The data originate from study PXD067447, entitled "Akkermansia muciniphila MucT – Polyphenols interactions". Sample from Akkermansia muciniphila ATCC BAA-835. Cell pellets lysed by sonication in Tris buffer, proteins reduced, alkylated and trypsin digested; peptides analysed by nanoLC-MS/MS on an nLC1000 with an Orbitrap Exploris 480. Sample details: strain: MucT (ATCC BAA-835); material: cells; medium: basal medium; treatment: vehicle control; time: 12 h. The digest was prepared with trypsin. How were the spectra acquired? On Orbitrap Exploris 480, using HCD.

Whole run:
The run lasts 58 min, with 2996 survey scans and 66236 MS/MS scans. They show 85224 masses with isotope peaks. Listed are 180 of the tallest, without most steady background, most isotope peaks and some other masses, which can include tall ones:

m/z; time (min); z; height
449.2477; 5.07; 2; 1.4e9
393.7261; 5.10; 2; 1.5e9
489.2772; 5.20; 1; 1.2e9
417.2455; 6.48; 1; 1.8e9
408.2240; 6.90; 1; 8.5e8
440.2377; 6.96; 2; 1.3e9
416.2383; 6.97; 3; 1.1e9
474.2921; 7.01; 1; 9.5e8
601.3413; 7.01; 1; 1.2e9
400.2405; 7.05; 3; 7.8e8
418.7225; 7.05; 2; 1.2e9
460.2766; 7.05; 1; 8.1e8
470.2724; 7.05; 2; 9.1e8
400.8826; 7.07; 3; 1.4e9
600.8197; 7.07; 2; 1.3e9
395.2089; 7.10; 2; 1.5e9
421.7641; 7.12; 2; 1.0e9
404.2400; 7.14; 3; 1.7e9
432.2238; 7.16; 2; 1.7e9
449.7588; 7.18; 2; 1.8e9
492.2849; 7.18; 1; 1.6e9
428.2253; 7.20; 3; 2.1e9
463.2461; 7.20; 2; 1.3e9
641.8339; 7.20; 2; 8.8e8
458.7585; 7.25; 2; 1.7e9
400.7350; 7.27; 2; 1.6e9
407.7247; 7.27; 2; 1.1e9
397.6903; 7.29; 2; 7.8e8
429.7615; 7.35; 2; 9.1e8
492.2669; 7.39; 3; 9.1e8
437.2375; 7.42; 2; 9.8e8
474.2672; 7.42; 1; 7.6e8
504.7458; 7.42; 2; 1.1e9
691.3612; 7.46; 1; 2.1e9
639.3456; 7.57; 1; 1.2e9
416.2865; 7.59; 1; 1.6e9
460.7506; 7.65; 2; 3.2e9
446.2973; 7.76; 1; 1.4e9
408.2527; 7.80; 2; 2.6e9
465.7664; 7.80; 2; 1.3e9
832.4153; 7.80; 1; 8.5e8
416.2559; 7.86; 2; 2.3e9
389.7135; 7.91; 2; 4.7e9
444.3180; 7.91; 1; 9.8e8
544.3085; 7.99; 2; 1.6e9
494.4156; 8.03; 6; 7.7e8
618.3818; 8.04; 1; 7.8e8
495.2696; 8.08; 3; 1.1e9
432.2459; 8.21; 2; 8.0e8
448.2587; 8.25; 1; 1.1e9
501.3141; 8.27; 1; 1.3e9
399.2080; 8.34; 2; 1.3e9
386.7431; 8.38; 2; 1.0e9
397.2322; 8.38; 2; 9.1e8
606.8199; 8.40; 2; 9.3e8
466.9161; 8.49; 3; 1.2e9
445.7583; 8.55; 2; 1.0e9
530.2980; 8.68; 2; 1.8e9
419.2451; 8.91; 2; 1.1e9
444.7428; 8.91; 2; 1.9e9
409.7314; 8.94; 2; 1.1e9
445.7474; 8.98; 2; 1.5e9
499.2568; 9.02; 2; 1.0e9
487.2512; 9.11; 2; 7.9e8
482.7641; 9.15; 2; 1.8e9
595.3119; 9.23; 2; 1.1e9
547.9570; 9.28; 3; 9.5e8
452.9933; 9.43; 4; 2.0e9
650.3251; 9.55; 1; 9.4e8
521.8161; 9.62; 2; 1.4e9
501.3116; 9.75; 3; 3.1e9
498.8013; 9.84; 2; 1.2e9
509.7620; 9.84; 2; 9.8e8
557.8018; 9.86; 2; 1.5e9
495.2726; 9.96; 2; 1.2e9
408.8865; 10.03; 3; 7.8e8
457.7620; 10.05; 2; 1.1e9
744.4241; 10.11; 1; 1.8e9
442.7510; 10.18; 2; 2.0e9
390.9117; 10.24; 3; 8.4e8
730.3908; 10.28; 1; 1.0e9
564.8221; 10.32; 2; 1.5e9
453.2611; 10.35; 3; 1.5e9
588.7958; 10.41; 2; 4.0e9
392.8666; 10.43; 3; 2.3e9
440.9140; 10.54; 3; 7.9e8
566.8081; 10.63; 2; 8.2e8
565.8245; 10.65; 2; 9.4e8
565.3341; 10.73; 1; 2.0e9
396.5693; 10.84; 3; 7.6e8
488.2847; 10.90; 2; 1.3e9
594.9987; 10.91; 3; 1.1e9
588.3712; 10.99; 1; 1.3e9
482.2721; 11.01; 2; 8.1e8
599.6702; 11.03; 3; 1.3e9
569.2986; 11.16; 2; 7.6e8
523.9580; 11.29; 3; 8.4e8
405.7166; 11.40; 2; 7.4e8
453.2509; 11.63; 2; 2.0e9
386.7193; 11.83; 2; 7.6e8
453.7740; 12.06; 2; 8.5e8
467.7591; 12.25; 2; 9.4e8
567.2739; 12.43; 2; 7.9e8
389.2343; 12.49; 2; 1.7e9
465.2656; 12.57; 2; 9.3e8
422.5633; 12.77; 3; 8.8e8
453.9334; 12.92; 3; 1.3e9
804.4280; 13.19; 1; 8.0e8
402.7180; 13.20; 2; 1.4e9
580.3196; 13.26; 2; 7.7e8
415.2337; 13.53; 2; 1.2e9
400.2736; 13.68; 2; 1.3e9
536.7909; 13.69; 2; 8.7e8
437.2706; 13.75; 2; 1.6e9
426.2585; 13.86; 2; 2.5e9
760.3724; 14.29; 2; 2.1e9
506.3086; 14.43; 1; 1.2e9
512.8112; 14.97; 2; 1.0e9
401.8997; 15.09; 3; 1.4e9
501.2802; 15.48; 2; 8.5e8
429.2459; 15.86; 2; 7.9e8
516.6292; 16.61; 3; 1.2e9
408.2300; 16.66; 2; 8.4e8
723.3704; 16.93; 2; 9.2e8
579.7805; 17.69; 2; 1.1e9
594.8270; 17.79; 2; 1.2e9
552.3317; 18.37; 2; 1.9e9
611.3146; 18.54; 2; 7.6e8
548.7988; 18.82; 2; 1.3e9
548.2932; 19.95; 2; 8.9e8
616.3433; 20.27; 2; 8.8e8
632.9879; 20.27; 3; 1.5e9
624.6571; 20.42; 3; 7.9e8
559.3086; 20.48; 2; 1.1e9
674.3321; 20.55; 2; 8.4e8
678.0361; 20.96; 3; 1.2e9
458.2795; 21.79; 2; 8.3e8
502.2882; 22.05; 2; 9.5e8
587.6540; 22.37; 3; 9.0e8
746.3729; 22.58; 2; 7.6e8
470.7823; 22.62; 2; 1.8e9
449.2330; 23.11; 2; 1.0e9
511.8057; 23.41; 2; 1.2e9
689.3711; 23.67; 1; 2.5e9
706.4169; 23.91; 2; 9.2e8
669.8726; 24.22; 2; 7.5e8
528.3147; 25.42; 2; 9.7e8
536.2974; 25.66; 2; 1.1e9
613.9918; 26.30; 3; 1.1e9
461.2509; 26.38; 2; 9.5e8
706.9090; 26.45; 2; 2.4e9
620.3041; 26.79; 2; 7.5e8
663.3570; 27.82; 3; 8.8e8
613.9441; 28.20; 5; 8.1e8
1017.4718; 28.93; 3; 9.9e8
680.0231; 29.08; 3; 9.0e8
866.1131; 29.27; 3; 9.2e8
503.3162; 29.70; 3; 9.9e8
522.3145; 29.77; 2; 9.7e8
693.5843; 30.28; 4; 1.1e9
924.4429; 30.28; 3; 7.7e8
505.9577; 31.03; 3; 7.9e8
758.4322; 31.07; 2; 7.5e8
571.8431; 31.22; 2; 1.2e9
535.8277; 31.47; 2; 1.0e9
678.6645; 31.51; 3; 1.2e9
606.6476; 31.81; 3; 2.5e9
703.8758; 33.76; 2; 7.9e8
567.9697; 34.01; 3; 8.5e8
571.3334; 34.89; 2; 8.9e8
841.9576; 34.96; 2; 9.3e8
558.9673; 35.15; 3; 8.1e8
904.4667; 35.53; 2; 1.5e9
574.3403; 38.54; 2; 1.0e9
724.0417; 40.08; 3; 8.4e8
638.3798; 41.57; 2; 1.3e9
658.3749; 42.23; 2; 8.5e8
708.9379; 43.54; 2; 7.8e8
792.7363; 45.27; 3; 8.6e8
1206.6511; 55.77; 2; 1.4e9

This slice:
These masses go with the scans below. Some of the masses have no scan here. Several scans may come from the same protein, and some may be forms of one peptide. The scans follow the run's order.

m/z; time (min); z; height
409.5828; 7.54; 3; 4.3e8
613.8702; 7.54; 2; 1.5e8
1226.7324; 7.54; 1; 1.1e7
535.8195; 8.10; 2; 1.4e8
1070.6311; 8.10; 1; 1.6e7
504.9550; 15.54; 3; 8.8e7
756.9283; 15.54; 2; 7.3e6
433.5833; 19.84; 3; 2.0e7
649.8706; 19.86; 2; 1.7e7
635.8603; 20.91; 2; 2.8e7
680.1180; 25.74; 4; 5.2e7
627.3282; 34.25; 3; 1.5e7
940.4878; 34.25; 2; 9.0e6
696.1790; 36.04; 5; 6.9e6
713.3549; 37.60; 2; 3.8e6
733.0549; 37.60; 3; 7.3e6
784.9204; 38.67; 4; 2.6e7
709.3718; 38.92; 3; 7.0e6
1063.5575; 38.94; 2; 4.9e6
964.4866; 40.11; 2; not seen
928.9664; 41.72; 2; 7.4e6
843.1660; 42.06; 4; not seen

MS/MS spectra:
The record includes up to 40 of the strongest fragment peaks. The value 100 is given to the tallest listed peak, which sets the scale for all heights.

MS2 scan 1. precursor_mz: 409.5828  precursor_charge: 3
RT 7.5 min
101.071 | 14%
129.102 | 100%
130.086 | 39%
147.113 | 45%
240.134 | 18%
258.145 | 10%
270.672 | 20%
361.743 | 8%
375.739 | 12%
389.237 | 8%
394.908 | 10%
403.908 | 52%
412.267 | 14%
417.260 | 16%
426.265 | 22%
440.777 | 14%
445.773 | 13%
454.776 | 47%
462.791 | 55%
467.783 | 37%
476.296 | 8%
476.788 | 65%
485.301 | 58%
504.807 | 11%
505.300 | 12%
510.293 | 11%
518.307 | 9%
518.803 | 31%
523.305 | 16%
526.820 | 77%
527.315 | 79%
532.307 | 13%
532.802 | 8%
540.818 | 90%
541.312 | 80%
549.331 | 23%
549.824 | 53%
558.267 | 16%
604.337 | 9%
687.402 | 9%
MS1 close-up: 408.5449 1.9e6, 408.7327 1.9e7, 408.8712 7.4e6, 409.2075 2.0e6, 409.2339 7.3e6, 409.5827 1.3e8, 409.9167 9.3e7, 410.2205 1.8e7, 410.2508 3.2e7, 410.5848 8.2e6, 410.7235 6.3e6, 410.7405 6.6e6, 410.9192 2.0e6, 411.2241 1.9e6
Peak identities: 101.07 (immonium Q) | 129.10 (y1-H2O) | 130.09 (y1-NH3) | 147.11 (y1) | 258.15 (y2-NH3) | 270.67 (b4++) | 375.74 (b6++) | 403.91 (precursor-NH3+++) | 417.26 (b7-H2O++) | 426.27 (b7++) | 467.78 (b8-H2O++) | 476.79 (b8++) | 523.31 (b4-NH3) | 532.31 (b9-NH3++) | 540.82 (b9++) | 687.40 (y6)
Candidates:
1) RLNRPITTQK | confident
Protein: alpha-L-fucosidase (Amuc_0392, B2UNB9)

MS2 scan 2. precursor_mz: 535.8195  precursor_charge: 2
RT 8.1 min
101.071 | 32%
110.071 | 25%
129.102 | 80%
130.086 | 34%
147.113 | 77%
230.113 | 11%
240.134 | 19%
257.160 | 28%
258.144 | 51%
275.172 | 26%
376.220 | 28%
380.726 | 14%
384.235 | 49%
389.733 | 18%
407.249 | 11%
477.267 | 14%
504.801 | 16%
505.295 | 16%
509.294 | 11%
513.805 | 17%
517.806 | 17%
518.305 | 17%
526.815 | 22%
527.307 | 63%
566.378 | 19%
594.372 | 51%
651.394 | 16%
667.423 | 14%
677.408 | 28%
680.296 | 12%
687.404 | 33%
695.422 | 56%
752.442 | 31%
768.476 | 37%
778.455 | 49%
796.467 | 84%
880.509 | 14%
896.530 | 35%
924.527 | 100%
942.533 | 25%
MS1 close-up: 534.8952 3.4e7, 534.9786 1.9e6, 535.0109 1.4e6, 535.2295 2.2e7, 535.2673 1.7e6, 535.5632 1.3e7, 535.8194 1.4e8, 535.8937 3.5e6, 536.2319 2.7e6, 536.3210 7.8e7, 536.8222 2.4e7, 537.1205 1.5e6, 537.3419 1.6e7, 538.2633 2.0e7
Peak identities: 101.07 (immonium Q) | 129.10 (y1-H2O) | 130.09 (y1-NH3) | 147.11 (y1) | 230.11 (internal TQ) | 257.16 (y2-H2O) | 258.14 (y2-NH3) | 275.17 (y2) | 376.22 (y3) | 384.24 (b3) | 389.73 (b7-H2O++) | 477.27 (y4) | 526.82 (precursor-H2O++) | 527.31 (precursor-NH3++) | 566.38 (a5) | 594.37 (b5) | 667.42 (a6) | 677.41 (b6-H2O) | 687.40 (y6) | 695.42 (b6) | 768.48 (a7) | 778.46 (b7-H2O) | 796.47 (b7) | 896.53 (a8) | 924.53 (b8)
Candidates:
1) LNRPITTQK | confident
Protein: alpha-L-fucosidase (Amuc_0392, B2UNB9)

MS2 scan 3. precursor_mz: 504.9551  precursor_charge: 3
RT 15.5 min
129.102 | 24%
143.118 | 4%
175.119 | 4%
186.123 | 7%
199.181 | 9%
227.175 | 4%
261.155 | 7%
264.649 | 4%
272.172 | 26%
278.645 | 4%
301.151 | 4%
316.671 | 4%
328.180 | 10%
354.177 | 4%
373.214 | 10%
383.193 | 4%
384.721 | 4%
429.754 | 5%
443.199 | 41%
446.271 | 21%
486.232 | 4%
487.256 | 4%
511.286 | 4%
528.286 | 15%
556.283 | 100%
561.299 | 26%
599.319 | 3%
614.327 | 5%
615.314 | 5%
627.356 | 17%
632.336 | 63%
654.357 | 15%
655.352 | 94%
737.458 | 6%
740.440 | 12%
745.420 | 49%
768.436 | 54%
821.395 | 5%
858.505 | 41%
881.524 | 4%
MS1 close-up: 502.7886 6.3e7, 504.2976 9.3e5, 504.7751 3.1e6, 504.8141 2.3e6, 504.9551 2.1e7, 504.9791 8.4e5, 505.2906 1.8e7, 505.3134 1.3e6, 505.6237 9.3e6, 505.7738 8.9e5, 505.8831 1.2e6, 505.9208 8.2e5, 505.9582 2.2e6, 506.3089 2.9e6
Peak identities: 129.10 (y1-H2O) | 186.12 (internal GK) | 199.18 (internal II-CO) | 227.18 (internal II) | 261.16 (y2) | 278.65 (b5++) | 301.15 (internal DGK) | 316.67 (y6++) | 328.18 (b6++) | 373.21 (y7++) | 384.72 (b7++) | 429.75 (y8++) | 443.20 (b4) | 446.27 (y4) | 528.29 (a5) | 556.28 (b5) | 561.30 (y5) | 614.33 (y6-H2O) | 615.31 (y6-NH3) | 627.36 (a6) | 632.34 (y6) | 655.35 (b6) | 740.44 (a7) | 745.42 (y7) | 768.44 (b7) | 858.51 (y8) | 881.52 (b8)
Candidates:
1) RGDNLVIIADGKNK | confident
Protein: alpha-L-fucosidase (Amuc_0392, B2UNB9)

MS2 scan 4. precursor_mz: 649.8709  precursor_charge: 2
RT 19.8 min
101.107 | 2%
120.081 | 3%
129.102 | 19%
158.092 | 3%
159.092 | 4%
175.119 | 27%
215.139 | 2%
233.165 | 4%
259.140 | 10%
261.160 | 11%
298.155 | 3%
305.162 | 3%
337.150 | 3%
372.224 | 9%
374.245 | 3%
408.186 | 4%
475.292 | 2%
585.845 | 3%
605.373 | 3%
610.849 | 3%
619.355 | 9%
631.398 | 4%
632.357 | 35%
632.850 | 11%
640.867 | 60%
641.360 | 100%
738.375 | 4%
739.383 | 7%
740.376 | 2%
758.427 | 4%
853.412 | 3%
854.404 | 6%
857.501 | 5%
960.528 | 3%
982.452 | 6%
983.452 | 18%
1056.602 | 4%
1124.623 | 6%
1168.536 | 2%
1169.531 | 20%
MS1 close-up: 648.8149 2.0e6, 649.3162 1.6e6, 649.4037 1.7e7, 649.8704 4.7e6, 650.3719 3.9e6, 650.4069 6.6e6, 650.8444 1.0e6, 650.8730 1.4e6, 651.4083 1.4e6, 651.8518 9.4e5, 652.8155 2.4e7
Peak identities: 120.08 (immonium F) | 158.09 (y1-NH3) | 175.12 (y1) | 233.17 (internal IF-CO) | 261.16 (internal IF) | 305.16 (y2-NH3) | 337.15 (b4-NH3) | 408.19 (b5-NH3) | 585.85 (y11++) | 619.36 (y5) | 640.87 (precursor-H2O++) | 641.36 (precursor-NH3++) | 758.43 (y6-NH3) | 857.50 (y7-NH3) | 960.53 (b10-NH3) | 1056.60 (y10-NH3) | 1124.62 (b11)
Candidates:
1) QPAGAVRPSIFR | probable
Protein: alpha-L-fucosidase (Amuc_0392, B2UNB9)

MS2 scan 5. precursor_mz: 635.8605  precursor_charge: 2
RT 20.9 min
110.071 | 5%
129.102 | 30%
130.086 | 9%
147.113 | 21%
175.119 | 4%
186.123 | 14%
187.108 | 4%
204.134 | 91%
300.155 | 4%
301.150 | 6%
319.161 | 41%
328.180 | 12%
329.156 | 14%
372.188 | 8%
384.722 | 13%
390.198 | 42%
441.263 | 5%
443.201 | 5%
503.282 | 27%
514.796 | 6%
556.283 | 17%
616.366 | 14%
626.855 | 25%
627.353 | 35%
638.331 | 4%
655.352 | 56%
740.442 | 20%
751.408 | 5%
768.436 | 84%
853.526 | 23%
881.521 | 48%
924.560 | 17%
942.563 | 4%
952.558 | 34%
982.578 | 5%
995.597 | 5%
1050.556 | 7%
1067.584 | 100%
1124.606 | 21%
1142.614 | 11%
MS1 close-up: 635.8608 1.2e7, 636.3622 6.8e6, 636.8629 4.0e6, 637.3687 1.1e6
Compared with scan 3, the neutral mass is about 242.14 Da lighter. Recurring here: that scan's b4, b5, b6, b6++, b7, b7++ and b8. Shifted by that mass: scan 3's y4 to 204.13 (y2 here), y5 to 319.16 (y3 here), y6 to 390.20 (y4 here), y7 to 503.28 (y5 here), y8 to 616.37 (y6 here).
Peak identities: 129.10 (y1-H2O) | 130.09 (y1-NH3) | 147.11 (y1) | 186.12 (y2-H2O) | 187.11 (y2-NH3) | 204.13 (y2) | 300.16 (internal IAD) | 301.15 (y3-H2O) | 319.16 (y3) | 328.18 (b6++) | 329.16 (b3) | 372.19 (y4-H2O) | 384.72 (b7++) | 390.20 (y4) | 441.26 (b8++) | 443.20 (b4) | 503.28 (y5) | 556.28 (b5) | 616.37 (y6) | 626.86 (precursor-H2O++) | 627.35 (a6) | 638.33 (b6-NH3) | 655.35 (b6) | 740.44 (a7) | 751.41 (b7-NH3) | 768.44 (b7) | 853.53 (a8) | 881.52 (b8) | 924.56 (y9-H2O) | 942.56 (y9) | 952.56 (b9) | 1050.56 (b10-NH3) | 1067.58 (b10) | 1124.61 (b11)
Candidates:
1) RGDNLVIIADGK | confident
Protein: alpha-L-fucosidase (Amuc_0392, B2UNB9)

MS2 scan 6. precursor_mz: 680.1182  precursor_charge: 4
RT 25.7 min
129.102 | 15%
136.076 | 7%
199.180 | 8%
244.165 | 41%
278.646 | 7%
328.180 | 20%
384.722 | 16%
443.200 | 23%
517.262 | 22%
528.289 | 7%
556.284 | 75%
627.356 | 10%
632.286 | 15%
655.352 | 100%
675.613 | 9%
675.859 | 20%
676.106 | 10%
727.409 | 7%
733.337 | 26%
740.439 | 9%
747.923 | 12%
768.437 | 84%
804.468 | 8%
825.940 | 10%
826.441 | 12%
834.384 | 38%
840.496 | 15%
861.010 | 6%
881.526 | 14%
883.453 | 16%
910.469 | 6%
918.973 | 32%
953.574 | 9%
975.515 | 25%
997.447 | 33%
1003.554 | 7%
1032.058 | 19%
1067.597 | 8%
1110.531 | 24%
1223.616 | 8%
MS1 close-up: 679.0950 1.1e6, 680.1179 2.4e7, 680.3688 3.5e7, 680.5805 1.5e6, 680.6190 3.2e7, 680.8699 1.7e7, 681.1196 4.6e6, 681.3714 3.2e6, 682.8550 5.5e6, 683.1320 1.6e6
Compared with scan 3, this peptide measures about 1204.60 Da heavier. Shared peaks include that scan's b4, b5, b5++, b6, b6++, b7, b7++ and b8. Shifted by that mass, divided by the ion's charge: that scan's y6++ to 918.97 (y17++ here), y7++ to 975.52 (y18++ here), y8++ to 1032.06 (y19++ here).
Peak identities: 129.10 (y1-H2O) | 136.08 (immonium Y) | 244.17 (y2) | 278.65 (b5++) | 328.18 (b6++) | 384.72 (b7++) | 443.20 (b4) | 517.26 (y5) | 528.29 (a5) | 556.28 (b5) | 627.36 (a6) | 632.29 (y6) | 655.35 (b6) | 675.61 (precursor-H2O++++) | 675.86 (precursor-NH3++++) | 676.11 (precursor-NH3++++ isotope) | 733.34 (y7) | 740.44 (a7) | 747.92 (b14++) | 768.44 (b7) | 804.47 (b15++) | 825.94 (y15++) | 826.44 (y15++ isotope) | 834.38 (y8) | 861.01 (b16++) | 881.53 (b8) | 883.45 (y16++) | 918.97 (y17++) | 975.52 (y18++) | 997.45 (y9) | 1032.06 (y19++) | 1110.53 (y10) | 1223.62 (y11)
Candidates:
1) RGDNLVIIADGKNKILYTTDGSEPK | confident
Protein: alpha-L-fucosidase (Amuc_0392, B2UNB9)

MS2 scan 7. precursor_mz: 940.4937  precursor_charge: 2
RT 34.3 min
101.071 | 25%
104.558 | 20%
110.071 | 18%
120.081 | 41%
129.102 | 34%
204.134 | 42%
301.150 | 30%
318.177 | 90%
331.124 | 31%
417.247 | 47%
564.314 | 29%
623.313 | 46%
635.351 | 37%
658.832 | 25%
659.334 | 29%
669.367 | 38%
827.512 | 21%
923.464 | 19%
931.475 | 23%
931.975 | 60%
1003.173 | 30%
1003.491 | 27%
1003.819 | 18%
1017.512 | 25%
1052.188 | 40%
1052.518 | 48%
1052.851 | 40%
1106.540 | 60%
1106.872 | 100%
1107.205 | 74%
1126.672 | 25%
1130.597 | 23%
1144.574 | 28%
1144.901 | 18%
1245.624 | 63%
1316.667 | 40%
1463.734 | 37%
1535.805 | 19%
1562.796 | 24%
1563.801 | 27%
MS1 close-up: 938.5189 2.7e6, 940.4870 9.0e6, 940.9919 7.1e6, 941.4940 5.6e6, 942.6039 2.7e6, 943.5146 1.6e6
Peak identities: 101.07 (immonium Q) | 120.08 (immonium F) | 129.10 (y1-H2O) | 204.13 (y2) | 301.15 (y3-NH3) | 318.18 (y3) | 417.25 (y4) | 564.31 (y5) | 623.31 (b11++) | 635.35 (y6) | 658.83 (b12++) | 659.33 (b12++ isotope) | 669.37 (b6) | 931.48 (precursor-H2O++) | 931.98 (precursor-NH3++) | 1017.51 (b9) | 1130.60 (b10) | 1245.62 (b11) | 1316.67 (b12) | 1463.73 (b13) | 1562.80 (b14) | 1563.80 (y14-H2O)
Candidates:
1) LGQRVDSFNIDAFVNGK | probable
Protein: alpha-L-fucosidase (Amuc_0392, B2UNB9)

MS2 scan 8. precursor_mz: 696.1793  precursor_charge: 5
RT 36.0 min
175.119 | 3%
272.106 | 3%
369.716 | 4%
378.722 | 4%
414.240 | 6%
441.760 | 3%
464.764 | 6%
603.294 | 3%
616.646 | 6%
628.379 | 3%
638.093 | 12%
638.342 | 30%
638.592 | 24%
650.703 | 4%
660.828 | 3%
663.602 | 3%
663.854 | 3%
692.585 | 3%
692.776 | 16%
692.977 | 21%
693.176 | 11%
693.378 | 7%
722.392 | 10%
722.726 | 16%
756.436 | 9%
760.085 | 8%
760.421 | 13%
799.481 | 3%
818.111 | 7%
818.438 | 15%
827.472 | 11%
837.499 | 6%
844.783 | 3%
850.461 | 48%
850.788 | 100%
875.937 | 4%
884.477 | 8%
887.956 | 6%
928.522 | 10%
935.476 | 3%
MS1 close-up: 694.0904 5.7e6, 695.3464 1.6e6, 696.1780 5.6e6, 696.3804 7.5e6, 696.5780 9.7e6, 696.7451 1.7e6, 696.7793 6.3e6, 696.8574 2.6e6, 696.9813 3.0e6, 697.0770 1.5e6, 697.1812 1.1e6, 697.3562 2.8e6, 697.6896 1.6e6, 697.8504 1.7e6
Peak identities: 175.12 (y1) | 369.72 (b7-H2O++) | 378.72 (b7++) | 414.24 (b8++) | 464.76 (b9++) | 628.38 (b6) | 692.78 (precursor-NH3^5) | 692.98 (precursor-NH3^5 isotope) | 693.18 (precursor-NH3^5 2nd isotope) | 693.38 (y18+++) | 722.39 (y19+++) | 722.73 (y19+++ isotope) | 756.44 (b7) | 760.09 (y20+++) | 760.42 (y20+++ isotope) | 799.48 (a8) | 818.11 (y21+++) | 818.44 (y21+++ isotope) | 827.47 (b8) | 844.78 (b23+++) | 850.46 (y22+++) | 850.79 (y22+++ isotope) | 928.52 (b9)
Candidates:
1) LRITGSQATPC(+71.04)ISEFSLFRQPAGAVRPSIFR | unlikely
Protein: alpha-L-fucosidase (Amuc_0392, B2UNB9), if the peptide is right

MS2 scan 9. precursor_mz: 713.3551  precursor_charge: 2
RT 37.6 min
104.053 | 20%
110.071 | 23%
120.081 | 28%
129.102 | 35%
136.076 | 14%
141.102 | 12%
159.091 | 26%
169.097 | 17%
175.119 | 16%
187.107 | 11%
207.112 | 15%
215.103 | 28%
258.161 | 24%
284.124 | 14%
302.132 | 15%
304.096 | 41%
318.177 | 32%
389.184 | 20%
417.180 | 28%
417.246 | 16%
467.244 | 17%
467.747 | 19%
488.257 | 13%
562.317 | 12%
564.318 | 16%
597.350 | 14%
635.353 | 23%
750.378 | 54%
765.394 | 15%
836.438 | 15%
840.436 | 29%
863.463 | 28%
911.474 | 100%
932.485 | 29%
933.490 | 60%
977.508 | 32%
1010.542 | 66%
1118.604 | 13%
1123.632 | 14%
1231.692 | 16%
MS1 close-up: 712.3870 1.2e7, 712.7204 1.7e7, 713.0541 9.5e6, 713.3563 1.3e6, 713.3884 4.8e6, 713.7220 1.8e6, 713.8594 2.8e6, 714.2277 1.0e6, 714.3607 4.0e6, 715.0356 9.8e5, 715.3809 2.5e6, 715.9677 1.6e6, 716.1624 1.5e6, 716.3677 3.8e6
Relative to scan 7, the neutral mass is about 454.28 Da lighter. Recurring here: that scan's y3, y4, y5 and y6.
Peak identities: 120.08 (immonium F) | 129.10 (y1-H2O) | 187.11 (a2) | 215.10 (b2) | 284.12 (b3-H2O) | 302.13 (b3) | 318.18 (y3) | 417.25 (y4) | 564.32 (y5) | 635.35 (y6) | 750.38 (y7) | 863.46 (y8) | 977.51 (y9)
Candidates:
1) VDSFNIDAFVNGK | confident
Protein: alpha-L-fucosidase (Amuc_0392, B2UNB9)

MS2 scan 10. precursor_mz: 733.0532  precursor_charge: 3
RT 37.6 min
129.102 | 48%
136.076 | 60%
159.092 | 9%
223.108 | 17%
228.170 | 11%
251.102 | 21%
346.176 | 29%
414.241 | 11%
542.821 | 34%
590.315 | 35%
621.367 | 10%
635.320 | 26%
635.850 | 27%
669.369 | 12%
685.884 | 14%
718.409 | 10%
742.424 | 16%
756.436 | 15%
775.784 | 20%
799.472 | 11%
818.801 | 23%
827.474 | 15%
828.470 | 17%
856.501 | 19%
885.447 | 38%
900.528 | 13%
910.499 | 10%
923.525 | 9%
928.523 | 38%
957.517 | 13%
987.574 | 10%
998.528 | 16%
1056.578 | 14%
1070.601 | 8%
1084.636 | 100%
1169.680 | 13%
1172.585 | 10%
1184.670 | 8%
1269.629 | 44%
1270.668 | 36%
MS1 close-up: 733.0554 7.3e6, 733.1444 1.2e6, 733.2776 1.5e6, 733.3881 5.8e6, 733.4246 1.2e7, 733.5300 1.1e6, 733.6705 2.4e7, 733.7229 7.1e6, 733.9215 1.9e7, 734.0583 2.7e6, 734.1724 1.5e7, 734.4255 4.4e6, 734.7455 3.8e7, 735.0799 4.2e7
Peak identities: 414.24 (b8++) | 635.32 (y10++) | 669.37 (y5) | 756.44 (b7) | 827.47 (b8) | 885.45 (y7) | 900.53 (a9) | 928.52 (b9) | 998.53 (y8) | 1172.59 (y9) | 1269.63 (y10)
Candidates:
1) LRITGSQATPC(+71.04)ISEFSLFR | possible
Protein: alpha-L-fucosidase (Amuc_0392, B2UNB9), if the peptide is right

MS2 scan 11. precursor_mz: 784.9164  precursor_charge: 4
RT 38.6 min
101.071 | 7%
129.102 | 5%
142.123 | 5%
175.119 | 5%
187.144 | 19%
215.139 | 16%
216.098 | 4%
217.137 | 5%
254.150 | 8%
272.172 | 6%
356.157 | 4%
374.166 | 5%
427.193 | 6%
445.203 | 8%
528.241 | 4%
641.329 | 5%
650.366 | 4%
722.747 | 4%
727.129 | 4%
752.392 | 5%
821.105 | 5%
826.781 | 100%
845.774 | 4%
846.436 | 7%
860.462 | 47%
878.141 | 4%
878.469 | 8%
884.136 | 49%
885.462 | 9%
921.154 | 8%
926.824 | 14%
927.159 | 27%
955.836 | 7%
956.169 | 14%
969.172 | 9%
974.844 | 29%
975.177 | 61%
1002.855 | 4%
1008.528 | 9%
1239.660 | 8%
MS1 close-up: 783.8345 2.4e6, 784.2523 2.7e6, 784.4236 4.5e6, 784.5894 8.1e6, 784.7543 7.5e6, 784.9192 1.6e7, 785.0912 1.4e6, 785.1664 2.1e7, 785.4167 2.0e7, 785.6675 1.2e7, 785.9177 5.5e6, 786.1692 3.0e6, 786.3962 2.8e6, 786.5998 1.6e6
Peak identities: 101.07 (immonium Q) | 175.12 (y1) | 187.14 (a2) | 215.14 (b2) | 216.10 (internal SQ) | 254.15 (b3-H2O) | 374.17 (internal TGSQ) | 641.33 (b7-H2O) | 650.37 (y17+++) | 826.78 (y22+++) | 860.46 (y23+++) | 884.14 (y24+++) | 926.82 (y25+++) | 927.16 (y25+++ isotope) | 955.84 (y26+++) | 956.17 (y26+++ isotope) | 974.84 (y27+++) | 975.18 (y27+++ isotope) | 1008.53 (y28+++) | 1239.66 (y22++)
Candidates:
1) ITGSQATPCISEFSLFRQPAGAVRPSIFR | probable
Protein: alpha-L-fucosidase (Amuc_0392, B2UNB9)

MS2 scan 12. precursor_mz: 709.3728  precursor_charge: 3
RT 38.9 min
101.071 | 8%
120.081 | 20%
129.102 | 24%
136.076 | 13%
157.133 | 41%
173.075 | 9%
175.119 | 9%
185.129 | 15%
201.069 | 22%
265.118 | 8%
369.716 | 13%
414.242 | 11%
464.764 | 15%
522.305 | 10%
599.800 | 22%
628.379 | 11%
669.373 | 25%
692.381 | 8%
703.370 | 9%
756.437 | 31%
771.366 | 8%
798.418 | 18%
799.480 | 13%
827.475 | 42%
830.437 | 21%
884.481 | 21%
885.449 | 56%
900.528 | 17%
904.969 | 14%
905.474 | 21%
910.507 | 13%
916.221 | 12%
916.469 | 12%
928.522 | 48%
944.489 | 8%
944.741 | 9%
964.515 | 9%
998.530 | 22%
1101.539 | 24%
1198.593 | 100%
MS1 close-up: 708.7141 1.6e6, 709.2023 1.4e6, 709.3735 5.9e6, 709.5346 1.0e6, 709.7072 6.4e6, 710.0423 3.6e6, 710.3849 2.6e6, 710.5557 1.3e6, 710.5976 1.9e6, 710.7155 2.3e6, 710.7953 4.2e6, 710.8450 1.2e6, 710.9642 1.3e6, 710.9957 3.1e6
Peak identities: 101.07 (immonium Q) | 120.08 (immonium F) | 173.08 (internal PC-CO) | 175.12 (y1) | 201.07 (internal PC) | 369.72 (b7-H2O++) | 414.24 (b8++) | 464.76 (b9++) | 522.31 (y4) | 599.80 (y10++) | 628.38 (b6) | 669.37 (y5) | 703.37 (precursor-H2O+++) | 756.44 (b7) | 798.42 (y6) | 799.48 (a8) | 827.48 (b8) | 885.45 (y7) | 900.53 (a9) | 910.51 (b9-H2O) | 928.52 (b9) | 998.53 (y8) | 1101.54 (y9) | 1198.59 (y10)
Candidates:
1) LRITGSQATPCISEFSLFR | confident
Protein: alpha-L-fucosidase (Amuc_0392, B2UNB9)

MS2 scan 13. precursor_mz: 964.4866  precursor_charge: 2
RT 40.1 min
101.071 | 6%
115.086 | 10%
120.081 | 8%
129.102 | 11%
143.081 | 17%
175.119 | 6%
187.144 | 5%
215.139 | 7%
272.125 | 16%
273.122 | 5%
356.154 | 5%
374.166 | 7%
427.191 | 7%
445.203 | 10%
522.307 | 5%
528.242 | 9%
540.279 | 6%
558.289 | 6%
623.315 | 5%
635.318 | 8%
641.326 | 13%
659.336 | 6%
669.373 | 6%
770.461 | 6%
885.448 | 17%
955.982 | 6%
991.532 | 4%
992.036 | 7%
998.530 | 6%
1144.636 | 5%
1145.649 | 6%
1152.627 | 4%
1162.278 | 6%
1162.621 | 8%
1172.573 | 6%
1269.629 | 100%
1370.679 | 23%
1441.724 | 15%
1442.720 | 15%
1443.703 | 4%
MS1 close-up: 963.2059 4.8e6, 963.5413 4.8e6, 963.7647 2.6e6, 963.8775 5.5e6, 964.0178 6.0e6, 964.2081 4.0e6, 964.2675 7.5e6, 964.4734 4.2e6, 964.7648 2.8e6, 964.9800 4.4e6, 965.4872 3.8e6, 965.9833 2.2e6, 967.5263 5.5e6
Against scan 12, this peptide measures about 198.14 Da lighter. Recurring here: that scan's y1, y4, y5, y7 and y8. Shifted by that mass: that scan's b7 to 558.29 (b6 here).
Peak identities: 101.07 (immonium Q) | 120.08 (immonium F) | 175.12 (y1) | 187.14 (a2) | 215.14 (b2) | 374.17 (internal TGSQ) | 522.31 (y4) | 540.28 (b6-H2O) | 558.29 (b6) | 635.32 (y10++) | 641.33 (b7-H2O) | 659.34 (b7) | 669.37 (y5) | 885.45 (y7) | 998.53 (y8) | 1172.57 (y9) | 1269.63 (y10) | 1370.68 (y11) | 1441.72 (y12) | 1442.72 (y12 isotope)
Candidates:
1) ITGSQATPC(+71.04)ISEFSLFR | probable
Protein: alpha-L-fucosidase (Amuc_0392, B2UNB9)

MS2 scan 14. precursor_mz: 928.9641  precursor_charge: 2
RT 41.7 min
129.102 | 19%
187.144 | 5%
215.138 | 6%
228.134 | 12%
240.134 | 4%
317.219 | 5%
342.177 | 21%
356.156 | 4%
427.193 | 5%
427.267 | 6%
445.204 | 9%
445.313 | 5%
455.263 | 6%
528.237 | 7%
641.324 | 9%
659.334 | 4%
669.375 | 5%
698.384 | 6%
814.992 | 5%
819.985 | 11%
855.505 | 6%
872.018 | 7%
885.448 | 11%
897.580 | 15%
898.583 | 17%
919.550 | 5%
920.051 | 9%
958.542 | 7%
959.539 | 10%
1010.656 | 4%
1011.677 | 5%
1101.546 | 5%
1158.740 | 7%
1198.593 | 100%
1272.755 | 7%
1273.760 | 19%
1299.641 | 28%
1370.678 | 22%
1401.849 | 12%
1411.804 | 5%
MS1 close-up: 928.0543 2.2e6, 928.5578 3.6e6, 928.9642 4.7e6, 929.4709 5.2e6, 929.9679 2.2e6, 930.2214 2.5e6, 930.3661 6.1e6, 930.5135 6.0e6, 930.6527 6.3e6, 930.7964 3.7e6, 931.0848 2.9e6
Against scan 13, this peptide measures about 71.04 Da lighter. Shared peaks include that scan's b2, b7, y5 and y7. Shifted by that mass: scan 13's y9 to 1101.55, y10 to 1198.59, y11 to 1299.64, y12 to 1370.68.
Peak identities: 187.14 (a2) | 215.14 (b2) | 641.32 (b7-H2O) | 659.33 (b7) | 669.38 (y5) | 885.45 (y7) | 1101.55 (y9) | 1198.59 (y10) | 1299.64 (y11) | 1370.68 (y12)
Candidates:
1) ITGSQATPCISEFSLFR | probable
Protein: alpha-L-fucosidase (Amuc_0392, B2UNB9)
Apparently also in the isolation window: INNLKDFLPLLEKVAK (2+), giving 228.13 (b2) | 317.22 (y3) | 342.18 (b3) | 445.31 (y4) | 455.26 (b4) | 698.38 (b6) | 897.58 (y8) | 958.54 (b8) | 1010.66 (y9) | 1272.76 (y11)

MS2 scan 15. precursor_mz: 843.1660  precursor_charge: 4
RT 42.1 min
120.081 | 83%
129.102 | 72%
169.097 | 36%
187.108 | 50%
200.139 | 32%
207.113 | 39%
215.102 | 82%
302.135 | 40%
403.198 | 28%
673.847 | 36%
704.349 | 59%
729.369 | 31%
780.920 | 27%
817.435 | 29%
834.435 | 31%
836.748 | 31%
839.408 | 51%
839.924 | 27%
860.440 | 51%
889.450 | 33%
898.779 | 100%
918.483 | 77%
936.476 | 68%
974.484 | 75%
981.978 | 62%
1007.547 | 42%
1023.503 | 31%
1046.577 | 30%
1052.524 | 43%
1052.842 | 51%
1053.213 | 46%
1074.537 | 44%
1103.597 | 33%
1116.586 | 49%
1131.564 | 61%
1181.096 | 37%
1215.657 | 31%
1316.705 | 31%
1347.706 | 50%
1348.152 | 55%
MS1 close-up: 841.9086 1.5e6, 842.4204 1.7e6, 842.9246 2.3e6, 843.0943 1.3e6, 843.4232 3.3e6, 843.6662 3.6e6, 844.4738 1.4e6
Peak identities: 120.08 (immonium F) | 187.11 (a2) | 215.10 (b2) | 302.14 (b3) | 673.85 (y12++) | 704.35 (y6) | 817.44 (y7) | 836.75 (y22+++) | 839.41 (y15++) | 860.44 (y23+++) | 898.78 (y24+++) | 918.48 (y8) | 936.48 (y25+++) | 974.48 (y26+++) | 981.98 (y17++) | 1023.50 (y27+++) | 1046.58 (y9) | 1052.52 (y28+++) | 1074.54 (y19++) | 1103.60 (y10) | 1131.56 (y20++) | 1181.10 (y21++)
Candidates:
1) VDSFNIDAFVNGKWVCIDNEGKTIGNQVMR | confident
Protein: alpha-L-fucosidase (Amuc_0392, B2UNB9)

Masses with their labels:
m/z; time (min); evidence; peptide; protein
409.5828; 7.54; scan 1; RLNRPITTQK; alpha-L-fucosidase (B2UNB9)
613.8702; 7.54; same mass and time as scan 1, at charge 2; RLNRPITTQK; alpha-L-fucosidase (B2UNB9)
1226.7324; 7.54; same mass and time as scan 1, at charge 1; RLNRPITTQK; alpha-L-fucosidase (B2UNB9)
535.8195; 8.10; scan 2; LNRPITTQK; alpha-L-fucosidase (B2UNB9)
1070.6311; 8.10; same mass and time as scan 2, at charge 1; LNRPITTQK; alpha-L-fucosidase (B2UNB9)
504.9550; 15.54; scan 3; RGDNLVIIADGKNK; alpha-L-fucosidase (B2UNB9)
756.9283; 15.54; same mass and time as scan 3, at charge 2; RGDNLVIIADGKNK; alpha-L-fucosidase (B2UNB9)
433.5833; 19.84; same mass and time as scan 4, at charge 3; QPAGAVRPSIFR; alpha-L-fucosidase (B2UNB9)
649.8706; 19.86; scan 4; QPAGAVRPSIFR; alpha-L-fucosidase (B2UNB9)
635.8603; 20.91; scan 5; RGDNLVIIADGK; alpha-L-fucosidase (B2UNB9)
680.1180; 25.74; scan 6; RGDNLVIIADGKNKILYTTDGSEPK; alpha-L-fucosidase (B2UNB9)
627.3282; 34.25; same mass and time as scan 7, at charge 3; LGQRVDSFNIDAFVNGK; alpha-L-fucosidase (B2UNB9)
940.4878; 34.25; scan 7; LGQRVDSFNIDAFVNGK; alpha-L-fucosidase (B2UNB9)
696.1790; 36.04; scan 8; LRITGSQATPC(+71.04)ISEFSLFRQPAGAVRPSIFR (only a guess); alpha-L-fucosidase (B2UNB9), if the peptide is right
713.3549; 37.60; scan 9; VDSFNIDAFVNGK; alpha-L-fucosidase (B2UNB9)
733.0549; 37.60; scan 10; LRITGSQATPC(+71.04)ISEFSLFR (only a guess); alpha-L-fucosidase (B2UNB9), if the peptide is right
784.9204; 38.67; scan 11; ITGSQATPCISEFSLFRQPAGAVRPSIFR; alpha-L-fucosidase (B2UNB9)
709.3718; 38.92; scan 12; LRITGSQATPCISEFSLFR; alpha-L-fucosidase (B2UNB9)
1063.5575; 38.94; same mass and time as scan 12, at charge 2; LRITGSQATPCISEFSLFR; alpha-L-fucosidase (B2UNB9)
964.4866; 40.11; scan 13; ITGSQATPC(+71.04)ISEFSLFR; alpha-L-fucosidase (B2UNB9)
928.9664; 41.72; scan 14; ITGSQATPCISEFSLFR; alpha-L-fucosidase (B2UNB9)
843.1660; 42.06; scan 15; VDSFNIDAFVNGKWVCIDNEGKTIGNQVMR; alpha-L-fucosidase (B2UNB9)

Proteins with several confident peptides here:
- Scans 1, 2, 3, 4, 5, 6, 7, 9, 11, 12, 13, 14 and 15: 12 peptides of alpha-L-fucosidase (Amuc_0392, B2UNB9). These scans cover residues 432-475 and 478-533 of its 709 residues. Scans 8 and 10 may belong here too.